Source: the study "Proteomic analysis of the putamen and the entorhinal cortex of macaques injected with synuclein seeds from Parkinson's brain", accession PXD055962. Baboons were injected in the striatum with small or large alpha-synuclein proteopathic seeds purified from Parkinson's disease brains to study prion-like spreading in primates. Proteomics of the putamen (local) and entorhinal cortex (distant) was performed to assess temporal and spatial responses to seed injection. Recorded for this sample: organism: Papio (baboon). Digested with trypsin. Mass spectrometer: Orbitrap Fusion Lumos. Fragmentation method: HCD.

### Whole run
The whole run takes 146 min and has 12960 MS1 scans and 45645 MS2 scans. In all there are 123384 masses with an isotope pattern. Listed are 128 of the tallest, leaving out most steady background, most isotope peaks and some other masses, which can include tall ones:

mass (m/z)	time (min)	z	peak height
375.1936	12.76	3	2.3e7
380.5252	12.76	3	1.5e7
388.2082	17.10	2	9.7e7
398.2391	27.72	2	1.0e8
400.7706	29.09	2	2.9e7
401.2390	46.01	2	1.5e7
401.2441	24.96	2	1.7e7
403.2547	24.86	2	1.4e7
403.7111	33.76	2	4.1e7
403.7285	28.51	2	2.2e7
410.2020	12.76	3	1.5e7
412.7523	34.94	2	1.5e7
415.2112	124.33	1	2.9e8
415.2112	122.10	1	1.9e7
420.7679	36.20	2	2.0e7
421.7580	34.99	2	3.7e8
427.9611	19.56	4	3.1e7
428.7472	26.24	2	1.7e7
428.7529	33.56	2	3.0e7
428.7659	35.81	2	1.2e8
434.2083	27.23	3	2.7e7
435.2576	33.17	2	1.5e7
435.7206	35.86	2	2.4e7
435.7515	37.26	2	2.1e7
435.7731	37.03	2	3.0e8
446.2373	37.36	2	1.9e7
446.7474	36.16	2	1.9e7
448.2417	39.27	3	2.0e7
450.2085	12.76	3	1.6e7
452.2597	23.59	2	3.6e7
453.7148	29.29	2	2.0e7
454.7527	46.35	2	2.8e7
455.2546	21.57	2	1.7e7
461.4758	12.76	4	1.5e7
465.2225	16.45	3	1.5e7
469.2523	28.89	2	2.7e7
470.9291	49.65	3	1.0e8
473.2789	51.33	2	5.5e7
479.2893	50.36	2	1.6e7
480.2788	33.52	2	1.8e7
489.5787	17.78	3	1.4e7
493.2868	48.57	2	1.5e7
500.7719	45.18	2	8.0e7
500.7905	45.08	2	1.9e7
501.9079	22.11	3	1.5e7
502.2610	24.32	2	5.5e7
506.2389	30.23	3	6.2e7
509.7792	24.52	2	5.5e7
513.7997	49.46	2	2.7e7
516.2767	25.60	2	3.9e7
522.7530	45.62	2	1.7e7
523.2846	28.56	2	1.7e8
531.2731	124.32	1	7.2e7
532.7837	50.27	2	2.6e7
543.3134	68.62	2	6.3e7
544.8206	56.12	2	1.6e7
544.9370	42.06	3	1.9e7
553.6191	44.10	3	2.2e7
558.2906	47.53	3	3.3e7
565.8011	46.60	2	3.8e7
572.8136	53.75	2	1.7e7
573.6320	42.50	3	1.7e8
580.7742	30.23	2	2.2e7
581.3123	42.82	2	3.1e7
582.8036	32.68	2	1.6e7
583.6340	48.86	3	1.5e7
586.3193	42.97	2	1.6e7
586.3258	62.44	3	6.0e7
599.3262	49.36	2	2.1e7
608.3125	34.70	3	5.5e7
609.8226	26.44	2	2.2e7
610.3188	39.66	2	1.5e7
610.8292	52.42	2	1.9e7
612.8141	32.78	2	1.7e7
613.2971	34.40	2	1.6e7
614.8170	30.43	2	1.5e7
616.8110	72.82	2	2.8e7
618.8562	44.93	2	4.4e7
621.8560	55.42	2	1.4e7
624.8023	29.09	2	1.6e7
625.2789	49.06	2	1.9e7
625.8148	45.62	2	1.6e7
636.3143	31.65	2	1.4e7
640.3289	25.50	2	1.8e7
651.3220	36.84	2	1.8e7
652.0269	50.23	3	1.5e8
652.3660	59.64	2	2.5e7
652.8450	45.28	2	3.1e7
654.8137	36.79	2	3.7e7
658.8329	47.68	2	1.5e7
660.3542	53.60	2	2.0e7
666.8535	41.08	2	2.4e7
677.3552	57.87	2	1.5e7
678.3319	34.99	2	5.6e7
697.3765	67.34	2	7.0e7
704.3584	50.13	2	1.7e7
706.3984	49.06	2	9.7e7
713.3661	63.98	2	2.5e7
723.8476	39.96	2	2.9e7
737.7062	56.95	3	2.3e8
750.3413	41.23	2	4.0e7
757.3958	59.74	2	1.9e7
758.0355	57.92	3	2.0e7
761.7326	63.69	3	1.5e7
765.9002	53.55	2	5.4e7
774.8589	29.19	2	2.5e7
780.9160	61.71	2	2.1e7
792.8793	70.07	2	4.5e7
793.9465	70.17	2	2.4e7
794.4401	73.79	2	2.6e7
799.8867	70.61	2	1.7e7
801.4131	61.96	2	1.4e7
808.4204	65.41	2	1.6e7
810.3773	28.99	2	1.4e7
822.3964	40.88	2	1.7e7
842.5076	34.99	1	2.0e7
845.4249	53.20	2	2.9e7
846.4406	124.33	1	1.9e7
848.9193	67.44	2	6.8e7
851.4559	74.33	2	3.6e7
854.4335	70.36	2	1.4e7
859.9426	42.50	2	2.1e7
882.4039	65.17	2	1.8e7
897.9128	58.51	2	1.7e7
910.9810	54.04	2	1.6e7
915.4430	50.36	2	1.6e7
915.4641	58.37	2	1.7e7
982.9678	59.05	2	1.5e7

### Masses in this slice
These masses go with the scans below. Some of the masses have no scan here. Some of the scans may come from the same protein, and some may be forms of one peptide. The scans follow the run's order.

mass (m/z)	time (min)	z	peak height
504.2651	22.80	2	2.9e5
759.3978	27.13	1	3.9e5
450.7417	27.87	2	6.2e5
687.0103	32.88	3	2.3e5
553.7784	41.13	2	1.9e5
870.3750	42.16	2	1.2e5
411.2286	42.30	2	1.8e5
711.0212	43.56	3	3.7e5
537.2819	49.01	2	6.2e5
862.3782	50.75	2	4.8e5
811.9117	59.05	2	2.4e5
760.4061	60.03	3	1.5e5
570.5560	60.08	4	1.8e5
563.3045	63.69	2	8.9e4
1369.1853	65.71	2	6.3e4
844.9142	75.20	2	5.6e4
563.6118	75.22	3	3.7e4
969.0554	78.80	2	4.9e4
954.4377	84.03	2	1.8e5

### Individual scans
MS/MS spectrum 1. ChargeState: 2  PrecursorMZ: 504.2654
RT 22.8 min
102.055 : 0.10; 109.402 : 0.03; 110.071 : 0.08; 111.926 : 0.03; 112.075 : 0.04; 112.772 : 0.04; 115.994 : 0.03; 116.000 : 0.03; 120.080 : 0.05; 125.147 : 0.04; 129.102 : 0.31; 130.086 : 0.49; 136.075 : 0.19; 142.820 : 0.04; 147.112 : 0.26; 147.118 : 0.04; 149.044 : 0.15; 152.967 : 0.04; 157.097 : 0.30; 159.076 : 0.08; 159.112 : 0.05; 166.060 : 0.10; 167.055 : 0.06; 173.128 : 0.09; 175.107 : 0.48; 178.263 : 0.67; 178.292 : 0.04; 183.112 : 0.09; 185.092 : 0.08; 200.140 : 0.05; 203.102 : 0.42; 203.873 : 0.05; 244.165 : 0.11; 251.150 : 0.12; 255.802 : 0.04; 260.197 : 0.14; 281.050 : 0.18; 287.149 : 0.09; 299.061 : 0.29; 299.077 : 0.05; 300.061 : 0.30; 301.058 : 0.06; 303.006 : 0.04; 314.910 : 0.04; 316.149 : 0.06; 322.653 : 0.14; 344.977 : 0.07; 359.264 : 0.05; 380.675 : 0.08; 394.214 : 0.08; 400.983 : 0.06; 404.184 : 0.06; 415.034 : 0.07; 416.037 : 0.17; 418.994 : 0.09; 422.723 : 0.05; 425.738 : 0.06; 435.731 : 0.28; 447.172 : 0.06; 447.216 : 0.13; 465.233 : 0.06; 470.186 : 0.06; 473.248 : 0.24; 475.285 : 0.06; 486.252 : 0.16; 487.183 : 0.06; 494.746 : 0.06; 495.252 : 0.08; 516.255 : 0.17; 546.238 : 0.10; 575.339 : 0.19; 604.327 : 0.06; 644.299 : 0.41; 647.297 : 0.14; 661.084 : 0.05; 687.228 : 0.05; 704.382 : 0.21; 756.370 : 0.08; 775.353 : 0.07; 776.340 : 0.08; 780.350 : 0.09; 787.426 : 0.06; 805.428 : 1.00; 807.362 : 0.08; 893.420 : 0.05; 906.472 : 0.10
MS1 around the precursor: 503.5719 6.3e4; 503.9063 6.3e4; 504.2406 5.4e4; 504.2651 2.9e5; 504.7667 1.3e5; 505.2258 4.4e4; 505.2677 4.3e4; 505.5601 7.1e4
ID: TTTESEVIK, secure
Protein: C-1-tetrahydrofolate synthase, cytoplasmic (A0A8I5NUH9, Papio anubis)
Ions assigned: {"imm(E)": 102.055, "y(1)-18": 129.102, "y(1)-17": 130.086, "y(1)": 147.112, "a(2)": 175.107, "b(2)-18": 185.092, "b(2)": 203.102, "y(2)": 260.197, "SEV internal": 316.149, "y(3)": 359.264, "y(7)-18(2+)": 394.214, "TESE internal": 447.172, "y(5)": 575.339, "y(6)": 704.382, "y(7)": 805.428, "y(8)": 906.472}

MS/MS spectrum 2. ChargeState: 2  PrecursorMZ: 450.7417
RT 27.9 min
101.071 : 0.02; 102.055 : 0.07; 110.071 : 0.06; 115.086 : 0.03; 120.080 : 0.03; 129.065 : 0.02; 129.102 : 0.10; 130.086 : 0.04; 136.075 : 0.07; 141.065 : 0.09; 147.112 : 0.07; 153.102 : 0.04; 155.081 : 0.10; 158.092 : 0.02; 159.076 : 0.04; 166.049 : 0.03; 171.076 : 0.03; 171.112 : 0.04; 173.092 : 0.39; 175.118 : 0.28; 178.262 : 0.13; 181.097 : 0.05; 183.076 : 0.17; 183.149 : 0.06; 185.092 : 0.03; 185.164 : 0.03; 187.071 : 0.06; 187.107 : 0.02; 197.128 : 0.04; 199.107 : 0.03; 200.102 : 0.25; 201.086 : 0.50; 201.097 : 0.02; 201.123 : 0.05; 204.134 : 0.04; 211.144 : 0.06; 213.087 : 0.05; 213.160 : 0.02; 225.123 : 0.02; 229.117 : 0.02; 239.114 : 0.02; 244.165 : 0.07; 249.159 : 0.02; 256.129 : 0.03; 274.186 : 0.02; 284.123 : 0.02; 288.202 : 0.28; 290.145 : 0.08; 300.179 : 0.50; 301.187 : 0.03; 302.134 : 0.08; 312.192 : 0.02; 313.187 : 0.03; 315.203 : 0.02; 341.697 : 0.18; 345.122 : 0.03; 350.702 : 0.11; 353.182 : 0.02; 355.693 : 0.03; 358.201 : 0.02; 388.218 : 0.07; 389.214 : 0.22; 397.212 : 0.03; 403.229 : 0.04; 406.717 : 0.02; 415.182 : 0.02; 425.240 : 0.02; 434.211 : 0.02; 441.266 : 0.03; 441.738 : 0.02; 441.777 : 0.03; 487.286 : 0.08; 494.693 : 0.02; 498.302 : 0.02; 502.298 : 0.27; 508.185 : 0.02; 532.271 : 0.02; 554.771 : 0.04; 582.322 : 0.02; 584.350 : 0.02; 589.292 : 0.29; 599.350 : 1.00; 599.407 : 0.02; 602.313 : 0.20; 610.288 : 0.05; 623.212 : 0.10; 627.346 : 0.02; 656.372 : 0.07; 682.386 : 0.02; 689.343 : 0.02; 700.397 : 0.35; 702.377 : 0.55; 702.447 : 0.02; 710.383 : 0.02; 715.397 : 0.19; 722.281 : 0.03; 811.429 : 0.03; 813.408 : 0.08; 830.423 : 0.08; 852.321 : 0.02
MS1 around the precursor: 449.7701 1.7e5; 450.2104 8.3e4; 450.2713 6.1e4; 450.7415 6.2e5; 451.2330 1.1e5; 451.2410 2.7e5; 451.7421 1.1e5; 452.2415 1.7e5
ID: AETPLVDR, secure
Protein: Reticulon (RTN4, A0A096N0R3, Papio anubis)
Ions assigned: {"imm(E)": 102.055, "y(1)-17": 158.092, "TP-28 internal": 171.112, "a(2)": 173.092, "y(1)": 175.118, "TP-18 internal": 181.097, "b(2)-18": 183.076, "PL-28 internal": 183.149, "LV-28 internal": 185.164, "TP internal": 199.107, "b(2)": 201.086, "PL internal": 211.144, "LV internal": 213.160, "b(3)-18": 284.123, "y(2)": 290.145, "y(5)(2+)": 300.179, "b(3)": 302.134, "TPL internal": 312.192, "y(6)-18(2+)": 341.697, "y(6)(2+)": 350.702, "y(3)": 389.214, "PLVD internal": 425.240, "prec-18(2+)": 441.738, "y(4)": 502.298, "y(5)-17": 582.322, "y(5)": 599.350, "y(6)-18": 682.386, "y(6)": 700.397, "y(7)-18": 811.429}

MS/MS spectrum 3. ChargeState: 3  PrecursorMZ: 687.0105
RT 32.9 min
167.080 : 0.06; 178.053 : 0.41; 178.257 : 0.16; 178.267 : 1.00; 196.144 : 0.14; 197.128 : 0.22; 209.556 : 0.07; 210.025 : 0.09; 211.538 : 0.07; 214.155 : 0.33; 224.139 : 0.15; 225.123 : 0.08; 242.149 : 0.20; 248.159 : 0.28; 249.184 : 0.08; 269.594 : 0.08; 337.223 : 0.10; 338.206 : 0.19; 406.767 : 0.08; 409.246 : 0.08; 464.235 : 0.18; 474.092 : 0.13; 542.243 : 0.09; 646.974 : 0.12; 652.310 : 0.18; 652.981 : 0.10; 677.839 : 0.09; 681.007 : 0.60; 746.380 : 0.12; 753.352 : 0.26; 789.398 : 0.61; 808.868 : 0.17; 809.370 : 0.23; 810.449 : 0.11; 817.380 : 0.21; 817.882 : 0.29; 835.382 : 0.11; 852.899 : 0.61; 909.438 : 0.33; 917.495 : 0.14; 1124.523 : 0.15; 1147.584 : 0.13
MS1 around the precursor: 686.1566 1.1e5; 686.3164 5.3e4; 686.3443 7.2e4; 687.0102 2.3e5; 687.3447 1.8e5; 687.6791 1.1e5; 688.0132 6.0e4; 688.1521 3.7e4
ID: QLIAQDNETEKPIDSETK, secure
Protein: Amino acid transporter (SLC1A3, A0A2I3LY38, Papio anubis)
Ions assigned: {"a(2)": 214.155, "b(2)-18": 224.139, "b(2)-17": 225.123, "b(2)": 242.149, "y(2)": 248.159, "b(3)-18": 337.223, "b(3)-17": 338.206, "b(4)-17": 409.246, "y(4)": 464.235, "PIDSE internal": 542.243, "prec-18(3+)": 681.007, "y(13)(2+)": 753.352, "y(7)": 789.398, "y(14)-17(2+)": 808.868, "y(14)-17(2+) M+1": 809.370, "y(14)(2+)": 817.380, "y(14)(2+) M+1": 817.882, "y(15)(2+)": 852.899, "y(16)(2+)": 909.438, "y(8)": 917.495, "b(10)-18": 1124.523, "y(10)": 1147.584}

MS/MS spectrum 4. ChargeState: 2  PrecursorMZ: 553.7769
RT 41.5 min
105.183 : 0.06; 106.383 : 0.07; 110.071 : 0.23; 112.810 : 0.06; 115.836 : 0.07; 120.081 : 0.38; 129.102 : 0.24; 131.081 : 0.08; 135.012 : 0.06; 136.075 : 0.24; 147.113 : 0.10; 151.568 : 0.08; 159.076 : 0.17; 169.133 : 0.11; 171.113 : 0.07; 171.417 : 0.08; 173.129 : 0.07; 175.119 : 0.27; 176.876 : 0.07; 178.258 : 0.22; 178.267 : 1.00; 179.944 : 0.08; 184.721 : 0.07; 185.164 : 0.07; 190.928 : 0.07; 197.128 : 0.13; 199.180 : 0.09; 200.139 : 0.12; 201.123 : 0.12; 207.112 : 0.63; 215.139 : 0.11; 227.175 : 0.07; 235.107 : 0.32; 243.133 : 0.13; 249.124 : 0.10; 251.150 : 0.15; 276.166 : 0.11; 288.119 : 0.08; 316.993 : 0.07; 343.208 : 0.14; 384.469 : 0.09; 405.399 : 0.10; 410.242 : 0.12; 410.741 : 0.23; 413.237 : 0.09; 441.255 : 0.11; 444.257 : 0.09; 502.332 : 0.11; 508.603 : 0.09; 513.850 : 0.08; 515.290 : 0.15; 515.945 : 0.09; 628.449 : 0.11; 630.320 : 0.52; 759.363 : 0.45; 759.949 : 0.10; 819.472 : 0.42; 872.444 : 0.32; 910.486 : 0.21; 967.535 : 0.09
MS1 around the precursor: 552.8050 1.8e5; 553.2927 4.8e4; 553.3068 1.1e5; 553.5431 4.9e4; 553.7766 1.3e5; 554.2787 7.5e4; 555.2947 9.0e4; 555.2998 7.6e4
ID: SFLEDATPAR, secure
Protein: Rab-like protein 6 (RABL6, A0A096NRR1, Papio anubis)
Ions assigned: {"imm(F)": 120.081, "y(1)": 175.119, "a(2)": 207.112, "b(2)": 235.107, "DAT internal": 288.119, "y(3)": 343.208, "y(4)": 444.257, "y(5)": 515.290, "y(6)": 630.320, "y(7)": 759.363, "y(8)": 872.444}

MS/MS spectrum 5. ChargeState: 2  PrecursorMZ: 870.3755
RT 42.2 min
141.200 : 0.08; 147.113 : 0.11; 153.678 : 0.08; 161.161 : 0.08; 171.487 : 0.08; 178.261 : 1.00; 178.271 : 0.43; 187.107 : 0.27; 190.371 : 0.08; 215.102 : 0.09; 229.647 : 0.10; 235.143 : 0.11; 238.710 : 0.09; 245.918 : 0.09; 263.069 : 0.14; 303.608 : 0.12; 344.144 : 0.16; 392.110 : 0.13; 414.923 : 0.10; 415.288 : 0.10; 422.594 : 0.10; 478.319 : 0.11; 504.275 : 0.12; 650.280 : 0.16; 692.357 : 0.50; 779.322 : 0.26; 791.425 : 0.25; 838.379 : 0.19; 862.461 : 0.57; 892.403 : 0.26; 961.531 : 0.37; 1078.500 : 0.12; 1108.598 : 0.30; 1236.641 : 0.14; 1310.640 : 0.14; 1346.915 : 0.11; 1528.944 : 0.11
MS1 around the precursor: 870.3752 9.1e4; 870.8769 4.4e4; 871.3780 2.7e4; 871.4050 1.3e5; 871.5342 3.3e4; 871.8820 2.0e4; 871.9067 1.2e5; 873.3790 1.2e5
ID: DVEM[+15.9949]GNSVIEENEMK, secure
Protein: Amino acid transporter (SLC1A3, A0A2I3LY38, Papio anubis)
Ions assigned: {"y(1)": 147.113, "a(2)": 187.107, "b(2)": 215.102, "b(3)": 344.144, "y(5)": 650.280, "y(6)": 779.322, "prec-64(2+)": 838.379, "y(7)": 892.403, "y(9)": 1078.500}

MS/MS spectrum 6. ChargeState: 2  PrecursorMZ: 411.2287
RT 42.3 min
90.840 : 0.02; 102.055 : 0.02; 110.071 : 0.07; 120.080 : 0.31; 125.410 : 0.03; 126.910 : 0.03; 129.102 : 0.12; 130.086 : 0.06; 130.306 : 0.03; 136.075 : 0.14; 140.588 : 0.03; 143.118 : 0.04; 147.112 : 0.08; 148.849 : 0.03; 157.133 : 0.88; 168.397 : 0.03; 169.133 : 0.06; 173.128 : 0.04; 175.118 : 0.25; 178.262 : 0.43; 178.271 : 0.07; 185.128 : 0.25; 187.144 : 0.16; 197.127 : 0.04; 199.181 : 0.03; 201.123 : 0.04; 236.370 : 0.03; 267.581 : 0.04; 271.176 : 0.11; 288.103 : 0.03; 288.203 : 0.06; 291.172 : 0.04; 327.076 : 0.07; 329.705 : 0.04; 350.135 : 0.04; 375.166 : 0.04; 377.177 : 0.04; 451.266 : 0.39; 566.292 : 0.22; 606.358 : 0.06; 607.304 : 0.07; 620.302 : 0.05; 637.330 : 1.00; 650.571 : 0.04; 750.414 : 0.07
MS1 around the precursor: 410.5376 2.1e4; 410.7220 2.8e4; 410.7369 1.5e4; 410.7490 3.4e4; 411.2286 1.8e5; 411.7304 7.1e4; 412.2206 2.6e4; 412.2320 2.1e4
ID: AIADYLR, favoured; or ALADYIR, outside chance
Leucine and isoleucine cannot be told apart here.
Protein: Platelet-activating factor acetylhydrolase IB subunit alpha (PAFAH1B1, A0A096P2D3, Papio anubis)
Ions assigned, assuming the first: {"imm(Y)": 136.075, "a(2)": 157.133, "y(1)": 175.118, "b(2)": 185.128, "y(2)-17": 271.176, "y(2)": 288.203, "ADY internal": 350.135, "y(3)": 451.266, "y(4)": 566.292, "y(5)-17": 620.302, "y(5)": 637.330, "y(6)": 750.414}

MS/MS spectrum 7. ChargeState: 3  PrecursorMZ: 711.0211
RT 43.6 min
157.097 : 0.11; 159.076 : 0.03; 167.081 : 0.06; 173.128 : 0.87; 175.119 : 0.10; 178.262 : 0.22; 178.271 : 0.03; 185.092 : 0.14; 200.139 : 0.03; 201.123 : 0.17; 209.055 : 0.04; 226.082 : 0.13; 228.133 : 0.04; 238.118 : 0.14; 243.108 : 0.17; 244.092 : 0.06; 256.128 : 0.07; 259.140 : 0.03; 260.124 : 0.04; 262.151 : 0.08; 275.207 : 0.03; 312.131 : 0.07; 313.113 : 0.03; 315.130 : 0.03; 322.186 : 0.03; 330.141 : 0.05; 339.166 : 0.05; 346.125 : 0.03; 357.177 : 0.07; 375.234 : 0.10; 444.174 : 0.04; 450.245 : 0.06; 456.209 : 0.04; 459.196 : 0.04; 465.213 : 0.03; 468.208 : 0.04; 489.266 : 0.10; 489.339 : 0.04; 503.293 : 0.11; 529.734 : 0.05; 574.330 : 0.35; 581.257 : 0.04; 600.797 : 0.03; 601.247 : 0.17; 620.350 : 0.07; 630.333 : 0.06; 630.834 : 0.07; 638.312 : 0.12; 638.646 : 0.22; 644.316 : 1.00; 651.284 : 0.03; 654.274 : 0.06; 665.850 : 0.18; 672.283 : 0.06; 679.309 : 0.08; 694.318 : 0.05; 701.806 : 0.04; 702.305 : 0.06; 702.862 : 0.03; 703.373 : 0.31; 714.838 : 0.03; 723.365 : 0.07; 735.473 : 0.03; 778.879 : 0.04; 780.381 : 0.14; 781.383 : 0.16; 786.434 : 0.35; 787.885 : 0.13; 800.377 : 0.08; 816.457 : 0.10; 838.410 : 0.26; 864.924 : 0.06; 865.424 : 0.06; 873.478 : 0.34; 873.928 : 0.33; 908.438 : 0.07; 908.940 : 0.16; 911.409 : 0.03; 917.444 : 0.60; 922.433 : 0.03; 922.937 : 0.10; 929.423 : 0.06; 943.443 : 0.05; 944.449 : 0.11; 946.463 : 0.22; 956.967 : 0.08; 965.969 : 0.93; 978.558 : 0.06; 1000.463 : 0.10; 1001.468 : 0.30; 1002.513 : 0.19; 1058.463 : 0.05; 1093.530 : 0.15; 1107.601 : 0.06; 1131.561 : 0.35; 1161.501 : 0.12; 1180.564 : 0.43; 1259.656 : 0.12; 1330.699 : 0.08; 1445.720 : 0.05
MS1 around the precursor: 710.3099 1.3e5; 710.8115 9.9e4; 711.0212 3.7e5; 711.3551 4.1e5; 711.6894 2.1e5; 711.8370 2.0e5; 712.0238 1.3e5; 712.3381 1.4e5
ID: SLPSATEDAKEEGLEAQISR, secure
Protein: N-terminal EF-hand calcium-binding protein 2 (NECAB2, A0A2I3LJM5, Papio anubis)
Ions assigned: {"PS-28 internal": 157.097, "PS-18 internal": 167.081, "a(2)": 173.128, "y(1)": 175.119, "PS internal": 185.092, "AK internal": 200.139, "b(2)": 201.123, "PSA-18 internal": 238.118, "PSA internal": 256.128, "y(2)": 262.151, "TED internal": 346.125, "PSAT internal": 357.177, "y(3)": 375.234, "y(4)": 503.293, "y(5)": 574.330, "PSATED internal": 601.247, "y(11)(2+)": 630.333, "y(11)(2+) M+1": 630.834, "y(18)(3+)": 644.316, "y(12)(2+)": 665.850, "y(6)": 703.373, "b(14)(2+)": 714.838, "y(13)(2+)": 723.365, "y(14)-18(2+)": 778.879, "y(14)(2+)": 787.885, "y(7)": 816.457, "y(15)(2+)": 838.410, "y(16)-18(2+)": 864.924, "y(16)-18(2+) M+1": 865.424, "y(8)": 873.478, "y(16)(2+)": 873.928, "y(17)-18(2+)": 908.438, "y(17)(2+)": 917.444, "y(18)-18(2+)": 956.967, "y(18)(2+)": 965.969, "y(9)": 1002.513, "y(10)": 1131.561, "y(11)": 1259.656, "y(12)": 1330.699, "y(13)": 1445.720}
Further peaks fit a co-eluting peptide: TGTC[+57.0215]GYC[+57.0215]GLQFR, 2+, precursor 710.31. Ions: b(2) 159.076, b(3) 260.124, y(2) 322.186, y(3) 450.245, y(5) 620.350, y(6) 780.381, y(7) 943.443, y(8) 1000.463

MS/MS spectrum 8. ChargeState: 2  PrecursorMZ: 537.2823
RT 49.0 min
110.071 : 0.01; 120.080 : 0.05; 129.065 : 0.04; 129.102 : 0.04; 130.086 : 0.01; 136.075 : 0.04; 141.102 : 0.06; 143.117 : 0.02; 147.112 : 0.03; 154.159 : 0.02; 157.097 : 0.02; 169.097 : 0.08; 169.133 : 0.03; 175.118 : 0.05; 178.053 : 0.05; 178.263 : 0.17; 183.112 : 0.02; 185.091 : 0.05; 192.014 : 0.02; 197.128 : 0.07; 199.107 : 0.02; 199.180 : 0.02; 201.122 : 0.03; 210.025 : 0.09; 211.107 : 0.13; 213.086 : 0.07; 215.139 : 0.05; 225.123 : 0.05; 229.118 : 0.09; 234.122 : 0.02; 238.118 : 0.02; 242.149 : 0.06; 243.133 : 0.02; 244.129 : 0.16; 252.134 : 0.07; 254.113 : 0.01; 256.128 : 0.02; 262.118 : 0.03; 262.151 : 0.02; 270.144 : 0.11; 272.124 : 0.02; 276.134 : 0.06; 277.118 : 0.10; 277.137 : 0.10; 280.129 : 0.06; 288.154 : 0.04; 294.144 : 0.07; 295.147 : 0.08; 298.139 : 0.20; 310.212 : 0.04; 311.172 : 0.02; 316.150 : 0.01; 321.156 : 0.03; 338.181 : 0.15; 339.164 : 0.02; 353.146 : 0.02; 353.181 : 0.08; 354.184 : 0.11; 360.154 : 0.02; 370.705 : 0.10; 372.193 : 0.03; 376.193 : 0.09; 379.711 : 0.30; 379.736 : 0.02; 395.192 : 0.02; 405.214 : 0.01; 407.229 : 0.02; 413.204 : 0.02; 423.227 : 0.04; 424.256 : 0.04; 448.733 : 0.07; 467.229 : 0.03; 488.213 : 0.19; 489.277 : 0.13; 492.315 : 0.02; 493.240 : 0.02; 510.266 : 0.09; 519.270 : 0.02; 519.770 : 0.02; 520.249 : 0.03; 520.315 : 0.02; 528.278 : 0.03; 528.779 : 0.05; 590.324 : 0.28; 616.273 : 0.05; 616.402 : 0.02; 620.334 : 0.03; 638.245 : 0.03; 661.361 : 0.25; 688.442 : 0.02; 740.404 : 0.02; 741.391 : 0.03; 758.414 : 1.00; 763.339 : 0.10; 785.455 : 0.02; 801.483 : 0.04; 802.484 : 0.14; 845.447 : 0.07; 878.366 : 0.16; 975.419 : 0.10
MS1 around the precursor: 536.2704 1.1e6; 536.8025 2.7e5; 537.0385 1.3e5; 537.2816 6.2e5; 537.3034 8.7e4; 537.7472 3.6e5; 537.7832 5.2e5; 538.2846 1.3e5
ID: LDSPSRSPSK, secure
Protein: C2CD2 like (C2CD2L, A0A096MZ31, Papio anubis)
Ions assigned: {"y(1)-18": 129.102, "y(1)-17": 130.086, "y(1)": 147.112, "a(2)": 201.122, "b(2)-18": 211.107, "b(2)": 229.118, "SPS-18 internal": 254.113, "SPS internal": 272.124, "a(3)": 288.154, "b(3)-18": 298.139, "b(3)": 316.150, "y(7)-18(2+)": 370.705, "y(7)(2+)": 379.711, "b(4)-18": 395.192, "b(4)": 413.204, "y(8)(2+)": 423.227, "prec-18(2+)": 528.278, "y(6)": 661.361, "y(7)-18": 740.404, "y(7)-17": 741.391, "y(7)": 758.414, "y(8)": 845.447}
Further peaks fit a co-eluting peptide: VPDFYDYR, 2+, precursor 537.75. Ions: y(1) 175.118, b(2) 197.128, y(2) 338.181, y(4) 616.273, y(5) 763.339, y(6) 878.366, y(7) 975.419

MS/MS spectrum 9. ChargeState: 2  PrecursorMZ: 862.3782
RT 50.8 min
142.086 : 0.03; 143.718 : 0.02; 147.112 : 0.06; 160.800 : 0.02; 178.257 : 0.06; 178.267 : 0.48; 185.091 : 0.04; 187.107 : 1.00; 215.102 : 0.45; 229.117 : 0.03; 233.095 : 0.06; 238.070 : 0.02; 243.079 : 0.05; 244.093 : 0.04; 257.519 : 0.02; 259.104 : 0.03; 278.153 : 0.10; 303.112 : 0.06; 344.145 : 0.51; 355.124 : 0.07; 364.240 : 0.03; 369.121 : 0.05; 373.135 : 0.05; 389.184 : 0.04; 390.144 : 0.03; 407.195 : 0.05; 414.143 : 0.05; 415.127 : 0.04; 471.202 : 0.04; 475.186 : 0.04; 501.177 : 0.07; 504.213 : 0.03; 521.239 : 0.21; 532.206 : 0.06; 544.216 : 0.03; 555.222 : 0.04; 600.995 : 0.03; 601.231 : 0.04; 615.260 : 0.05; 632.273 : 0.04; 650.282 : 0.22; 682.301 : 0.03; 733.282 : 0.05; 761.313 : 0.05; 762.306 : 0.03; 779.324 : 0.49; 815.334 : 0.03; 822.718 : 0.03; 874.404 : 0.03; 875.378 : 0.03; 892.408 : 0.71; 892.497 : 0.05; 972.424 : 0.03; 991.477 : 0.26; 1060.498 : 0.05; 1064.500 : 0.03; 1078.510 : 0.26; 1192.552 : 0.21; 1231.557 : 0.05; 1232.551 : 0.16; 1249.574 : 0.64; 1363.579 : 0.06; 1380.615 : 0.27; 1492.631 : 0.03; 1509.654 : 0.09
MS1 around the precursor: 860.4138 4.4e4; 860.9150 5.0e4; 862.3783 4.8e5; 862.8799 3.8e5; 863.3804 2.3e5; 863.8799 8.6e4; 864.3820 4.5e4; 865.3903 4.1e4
Compared with scan 5, the neutral mass is about 15.99 Da lighter. The peaks in common include scan 5's b(2), b(3), y(1), y(5), y(6), y(7) and y(9).
ID: DVEMGNSVIEENEMK, secure
Protein: Amino acid transporter (SLC1A3, A0A2I3LY38, Papio anubis)
Ions assigned: {"y(1)": 147.112, "a(2)": 187.107, "b(2)": 215.102, "VE internal": 229.117, "EN internal": 244.093, "GNS internal": 259.104, "y(2)": 278.153, "MGN internal": 303.112, "b(3)": 344.145, "EEN-18 internal": 355.124, "EEN internal": 373.135, "y(3)-18": 389.184, "MGNS internal": 390.144, "y(3)": 407.195, "b(4)": 475.186, "y(4)-17": 504.213, "y(4)": 521.239, "b(5)": 532.206, "y(5)-18": 632.273, "y(5)": 650.282, "y(12)-17(2+)": 682.301, "b(7)": 733.282, "y(6)-18": 761.313, "y(6)": 779.324, "y(7)-18": 874.404, "y(7)-17": 875.378, "y(7)": 892.408, "y(8)": 991.477, "y(9)-18": 1060.498, "y(9)": 1078.510, "y(10)": 1192.552, "y(11)-18": 1231.557, "y(11)-17": 1232.551, "y(11)": 1249.574, "y(12)-17": 1363.579, "y(12)": 1380.615, "y(13)-17": 1492.631, "y(13)": 1509.654}

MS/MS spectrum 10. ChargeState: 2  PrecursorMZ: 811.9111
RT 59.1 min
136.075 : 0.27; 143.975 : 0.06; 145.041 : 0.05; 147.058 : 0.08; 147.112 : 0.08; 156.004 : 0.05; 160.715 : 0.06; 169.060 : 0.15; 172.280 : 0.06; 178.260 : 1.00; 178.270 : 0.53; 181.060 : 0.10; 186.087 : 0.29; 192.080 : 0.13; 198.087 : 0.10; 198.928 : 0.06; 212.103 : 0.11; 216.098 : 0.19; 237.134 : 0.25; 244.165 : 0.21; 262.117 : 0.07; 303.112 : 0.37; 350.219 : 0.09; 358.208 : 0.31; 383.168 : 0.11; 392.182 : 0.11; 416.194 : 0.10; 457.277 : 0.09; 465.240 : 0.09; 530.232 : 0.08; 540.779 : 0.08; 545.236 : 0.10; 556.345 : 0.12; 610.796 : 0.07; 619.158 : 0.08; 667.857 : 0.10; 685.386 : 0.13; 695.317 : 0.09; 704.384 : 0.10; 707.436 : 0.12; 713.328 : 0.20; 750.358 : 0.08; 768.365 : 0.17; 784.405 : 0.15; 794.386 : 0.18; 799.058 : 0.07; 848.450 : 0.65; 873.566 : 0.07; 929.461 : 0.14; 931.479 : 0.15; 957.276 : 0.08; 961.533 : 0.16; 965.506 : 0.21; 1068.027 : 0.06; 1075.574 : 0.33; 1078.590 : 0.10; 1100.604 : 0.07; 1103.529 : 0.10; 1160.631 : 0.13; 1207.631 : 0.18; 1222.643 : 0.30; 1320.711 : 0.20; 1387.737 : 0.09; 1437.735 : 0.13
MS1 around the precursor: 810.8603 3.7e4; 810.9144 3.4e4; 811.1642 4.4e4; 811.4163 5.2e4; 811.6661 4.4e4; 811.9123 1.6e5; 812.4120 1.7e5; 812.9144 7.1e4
ID: GQSQFNIYEVVNPK, secure
Protein: Copine-5 (CPNE5, A0A096NHT0, Papio anubis)
Ions assigned: {"imm(Y)": 136.075, "y(1)": 147.112, "b(2)-17": 169.060, "b(2)": 186.087, "y(2)": 244.165, "y(3)": 358.208, "b(4)-18": 383.168, "YEV internal": 392.182, "y(4)": 457.277, "b(5)-18": 530.232, "y(5)": 556.345, "y(6)": 685.386, "y(7)": 848.450, "y(8)": 961.533, "y(9)": 1075.574, "y(10)": 1222.643, "y(12)": 1437.735}

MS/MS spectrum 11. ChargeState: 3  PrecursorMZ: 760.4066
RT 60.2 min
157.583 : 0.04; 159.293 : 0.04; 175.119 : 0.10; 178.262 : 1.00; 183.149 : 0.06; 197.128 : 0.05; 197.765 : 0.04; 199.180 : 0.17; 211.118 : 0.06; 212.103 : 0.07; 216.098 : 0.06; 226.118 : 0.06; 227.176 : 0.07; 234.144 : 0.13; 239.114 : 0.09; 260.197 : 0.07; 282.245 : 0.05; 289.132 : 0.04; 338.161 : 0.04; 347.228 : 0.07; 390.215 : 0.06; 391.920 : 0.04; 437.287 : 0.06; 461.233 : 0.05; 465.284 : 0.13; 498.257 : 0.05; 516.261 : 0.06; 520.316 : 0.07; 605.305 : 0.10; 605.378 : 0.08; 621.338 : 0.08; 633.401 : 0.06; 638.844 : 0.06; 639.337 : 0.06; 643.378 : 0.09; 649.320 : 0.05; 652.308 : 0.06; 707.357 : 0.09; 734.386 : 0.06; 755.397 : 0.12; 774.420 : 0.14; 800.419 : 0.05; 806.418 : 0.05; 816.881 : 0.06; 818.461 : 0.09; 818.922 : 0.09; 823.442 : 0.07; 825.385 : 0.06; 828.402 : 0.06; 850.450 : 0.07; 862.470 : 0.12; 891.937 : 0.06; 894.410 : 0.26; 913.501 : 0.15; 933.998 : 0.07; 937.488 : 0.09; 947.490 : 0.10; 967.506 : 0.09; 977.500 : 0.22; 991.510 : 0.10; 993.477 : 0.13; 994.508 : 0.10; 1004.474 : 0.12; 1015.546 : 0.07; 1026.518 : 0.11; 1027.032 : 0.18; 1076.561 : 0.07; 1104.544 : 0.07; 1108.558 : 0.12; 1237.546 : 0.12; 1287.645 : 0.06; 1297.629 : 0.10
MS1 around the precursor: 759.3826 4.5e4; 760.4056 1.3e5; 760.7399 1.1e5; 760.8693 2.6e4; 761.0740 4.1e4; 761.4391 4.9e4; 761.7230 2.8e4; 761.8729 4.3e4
ID: KVADALTLAVGHVDDMPQALSK, probable
Protein: Hemoglobin subunit alpha (HBA, P63111, Papio anubis) (or a close relative)
Ions assigned: {"y(2)": 234.144, "y(3)": 347.228, "b(11)(2+)": 520.316, "y(6)": 643.378, "y(12)(2+)": 649.320, "y(7)": 774.420, "b(16)(2+)": 818.922, "y(9)": 1004.474, "y(20)(2+)": 1026.518, "y(12)": 1297.629}

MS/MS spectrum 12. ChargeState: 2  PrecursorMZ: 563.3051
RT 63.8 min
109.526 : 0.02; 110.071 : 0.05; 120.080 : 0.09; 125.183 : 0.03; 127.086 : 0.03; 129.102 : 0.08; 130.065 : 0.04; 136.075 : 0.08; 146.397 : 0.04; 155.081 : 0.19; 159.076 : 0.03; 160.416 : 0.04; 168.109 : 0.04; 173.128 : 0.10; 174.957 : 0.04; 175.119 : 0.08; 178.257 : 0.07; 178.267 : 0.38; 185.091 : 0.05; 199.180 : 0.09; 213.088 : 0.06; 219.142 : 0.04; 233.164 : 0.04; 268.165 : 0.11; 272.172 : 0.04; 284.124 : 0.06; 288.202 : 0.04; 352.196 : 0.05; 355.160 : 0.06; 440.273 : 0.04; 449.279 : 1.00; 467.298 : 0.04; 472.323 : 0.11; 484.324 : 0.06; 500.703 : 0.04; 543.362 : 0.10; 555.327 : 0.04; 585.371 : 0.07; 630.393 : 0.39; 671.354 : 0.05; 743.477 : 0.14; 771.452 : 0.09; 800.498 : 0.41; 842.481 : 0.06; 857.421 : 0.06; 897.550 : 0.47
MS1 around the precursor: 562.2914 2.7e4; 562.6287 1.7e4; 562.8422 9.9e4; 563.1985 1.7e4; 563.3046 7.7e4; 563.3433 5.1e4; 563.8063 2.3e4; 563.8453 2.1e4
ID: DPAAWTPLRV, probable
Protein: Hyaluronan and proteoglycan link protein 4 (HAPLN4, A0A0A0MVD5, Papio anubis)
Ions assigned: {"a(2)": 185.091, "b(2)": 213.088, "b(3)": 284.124, "b(4)": 355.160, "y(4)-17": 467.298, "y(4)": 484.324, "y(5)": 585.371, "y(6)": 771.452, "y(7)": 842.481}

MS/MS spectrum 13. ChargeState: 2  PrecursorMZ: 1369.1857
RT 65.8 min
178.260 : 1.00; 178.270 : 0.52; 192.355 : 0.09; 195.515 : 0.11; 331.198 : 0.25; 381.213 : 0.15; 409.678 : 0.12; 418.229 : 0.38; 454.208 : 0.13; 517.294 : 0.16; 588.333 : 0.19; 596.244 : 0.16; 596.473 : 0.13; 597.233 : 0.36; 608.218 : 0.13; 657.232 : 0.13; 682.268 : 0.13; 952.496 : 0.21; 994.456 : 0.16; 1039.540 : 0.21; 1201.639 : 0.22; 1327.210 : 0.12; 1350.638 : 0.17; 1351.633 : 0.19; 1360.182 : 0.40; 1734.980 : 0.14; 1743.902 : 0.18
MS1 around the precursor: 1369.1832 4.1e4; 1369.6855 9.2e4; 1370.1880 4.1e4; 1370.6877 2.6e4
ID: QPSWDPSPVSSTVPAPSSLSAAAVSPSK, uncertain
Protein: Reticulon (RTN4, A0A096N0R3, Papio anubis), if the peptide is right
Ions assigned: {"y(3)": 331.198, "PSPV internal": 381.213, "y(4)": 418.229, "y(5)": 517.294, "y(6)": 588.333, "b(5)-18": 596.244, "b(5)-17": 597.233, "b(9)": 994.456, "y(13)": 1201.639, "b(13)-18": 1350.638, "b(13)-18 M+1": 1351.633, "prec-18(2+)": 1360.182, "y(19)": 1743.902}

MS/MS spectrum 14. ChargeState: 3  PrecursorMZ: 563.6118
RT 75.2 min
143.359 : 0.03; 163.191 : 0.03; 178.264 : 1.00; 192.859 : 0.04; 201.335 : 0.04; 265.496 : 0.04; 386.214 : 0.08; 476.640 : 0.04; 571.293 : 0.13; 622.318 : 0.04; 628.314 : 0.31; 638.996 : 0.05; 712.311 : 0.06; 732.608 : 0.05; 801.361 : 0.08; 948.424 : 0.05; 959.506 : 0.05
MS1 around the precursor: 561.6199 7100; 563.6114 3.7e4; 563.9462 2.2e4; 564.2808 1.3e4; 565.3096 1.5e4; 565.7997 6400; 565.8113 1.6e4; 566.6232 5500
ID: TAADELEAFLGGGAPGGR, probable
Protein: Rab-like protein 6 (RABL6, A0A096NRR1, Papio anubis)
Ions assigned: {"y(4)": 386.214, "y(7)": 571.293, "y(8)": 628.314, "b(7)-18": 712.311, "b(8)": 801.361, "b(9)": 948.424, "y(11)": 959.506}

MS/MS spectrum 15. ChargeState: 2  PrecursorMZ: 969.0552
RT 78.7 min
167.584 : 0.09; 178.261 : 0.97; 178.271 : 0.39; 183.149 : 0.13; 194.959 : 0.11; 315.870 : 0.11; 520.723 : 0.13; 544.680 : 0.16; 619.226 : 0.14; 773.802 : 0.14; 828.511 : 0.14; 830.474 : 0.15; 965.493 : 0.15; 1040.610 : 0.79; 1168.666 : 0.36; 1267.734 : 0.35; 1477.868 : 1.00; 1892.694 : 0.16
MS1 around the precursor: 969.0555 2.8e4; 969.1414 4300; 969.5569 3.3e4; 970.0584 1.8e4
ID: SLSTAPIVQPLSIQDLVR, probable
Protein: ARFGEF family member 3 (ARFGEF3, A0A2I3NBZ9, Papio anubis)
Ions assigned: {"y(7)": 830.474, "y(9)": 1040.610, "y(10)": 1168.666, "y(11)": 1267.734, "y(13)": 1477.868}

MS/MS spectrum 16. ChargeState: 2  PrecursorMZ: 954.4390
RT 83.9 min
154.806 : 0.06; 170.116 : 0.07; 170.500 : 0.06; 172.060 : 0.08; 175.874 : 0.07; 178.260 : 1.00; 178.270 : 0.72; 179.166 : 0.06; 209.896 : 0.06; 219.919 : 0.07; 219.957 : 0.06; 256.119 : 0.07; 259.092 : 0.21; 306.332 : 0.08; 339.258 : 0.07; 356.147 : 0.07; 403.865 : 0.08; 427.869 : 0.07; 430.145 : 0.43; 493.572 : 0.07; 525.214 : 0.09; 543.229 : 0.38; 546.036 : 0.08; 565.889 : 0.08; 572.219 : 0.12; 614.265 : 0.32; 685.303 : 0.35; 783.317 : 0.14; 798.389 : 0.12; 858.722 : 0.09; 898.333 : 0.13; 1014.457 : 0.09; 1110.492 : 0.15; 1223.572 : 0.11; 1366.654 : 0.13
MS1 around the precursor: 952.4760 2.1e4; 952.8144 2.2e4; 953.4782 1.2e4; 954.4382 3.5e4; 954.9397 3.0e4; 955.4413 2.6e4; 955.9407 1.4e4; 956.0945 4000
ID: [+27.9949]-GWDQGLLGM[+15.9949]C[+57.0215]EGEKRK, uncertain
Protein: peptidylprolyl isomerase (FKBP2, A0A2I3M9P3, Papio anubis), if the peptide is right
Ions assigned: {"b(5)": 572.219, "b(6)": 685.303, "b(7)": 798.389}

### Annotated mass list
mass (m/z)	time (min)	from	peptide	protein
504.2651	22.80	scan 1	TTTESEVIK	C-1-tetrahydrofolate synthase, cytoplasmic (A0A8I5NUH9)
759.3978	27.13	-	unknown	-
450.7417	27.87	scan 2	AETPLVDR	RTN4
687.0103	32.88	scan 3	QLIAQDNETEKPIDSETK	SLC1A3
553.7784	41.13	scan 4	SFLEDATPAR	RABL6
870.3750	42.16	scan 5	DVEM[+15.9949]GNSVIEENEMK	SLC1A3
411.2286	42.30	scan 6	AIADYLR (I or L uncertain)	PAFAH1B1
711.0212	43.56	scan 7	SLPSATEDAKEEGLEAQISR	NECAB2
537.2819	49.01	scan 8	LDSPSRSPSK	C2CD2L
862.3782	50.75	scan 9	DVEMGNSVIEENEMK	SLC1A3
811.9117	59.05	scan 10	GQSQFNIYEVVNPK	CPNE5
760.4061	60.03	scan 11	KVADALTLAVGHVDDMPQALSK	HBA (or a close relative)
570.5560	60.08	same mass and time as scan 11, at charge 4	KVADALTLAVGHVDDMPQALSK	HBA (or a close relative)
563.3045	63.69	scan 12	DPAAWTPLRV	HAPLN4
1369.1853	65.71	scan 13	QPSWDPSPVSSTVPAPSSLSAAAVSPSK (uncertain)	RTN4, if the peptide is right
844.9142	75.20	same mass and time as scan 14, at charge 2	TAADELEAFLGGGAPGGR	RABL6
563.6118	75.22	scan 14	TAADELEAFLGGGAPGGR	RABL6
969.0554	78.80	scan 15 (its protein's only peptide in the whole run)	SLSTAPIVQPLSIQDLVR	ARFGEF3 (rests on one peptide)
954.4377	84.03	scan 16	[+27.9949]-GWDQGLLGM[+15.9949]C[+57.0215]EGEKRK (only a guess)	FKBP2, if the peptide is right

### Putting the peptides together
- Scans 3, 5 and 9: 2 peptides of Amino acid transporter (SLC1A3, A0A2I3LY38, Papio anubis). These scans cover residues 506-520 and 524-541 of its 542 residues.
- Scans 4 and 14: 2 peptides of Rab-like protein 6 (RABL6, A0A096NRR1, Papio anubis). These scans cover residues 403-412 and 702-719 of its 729 residues.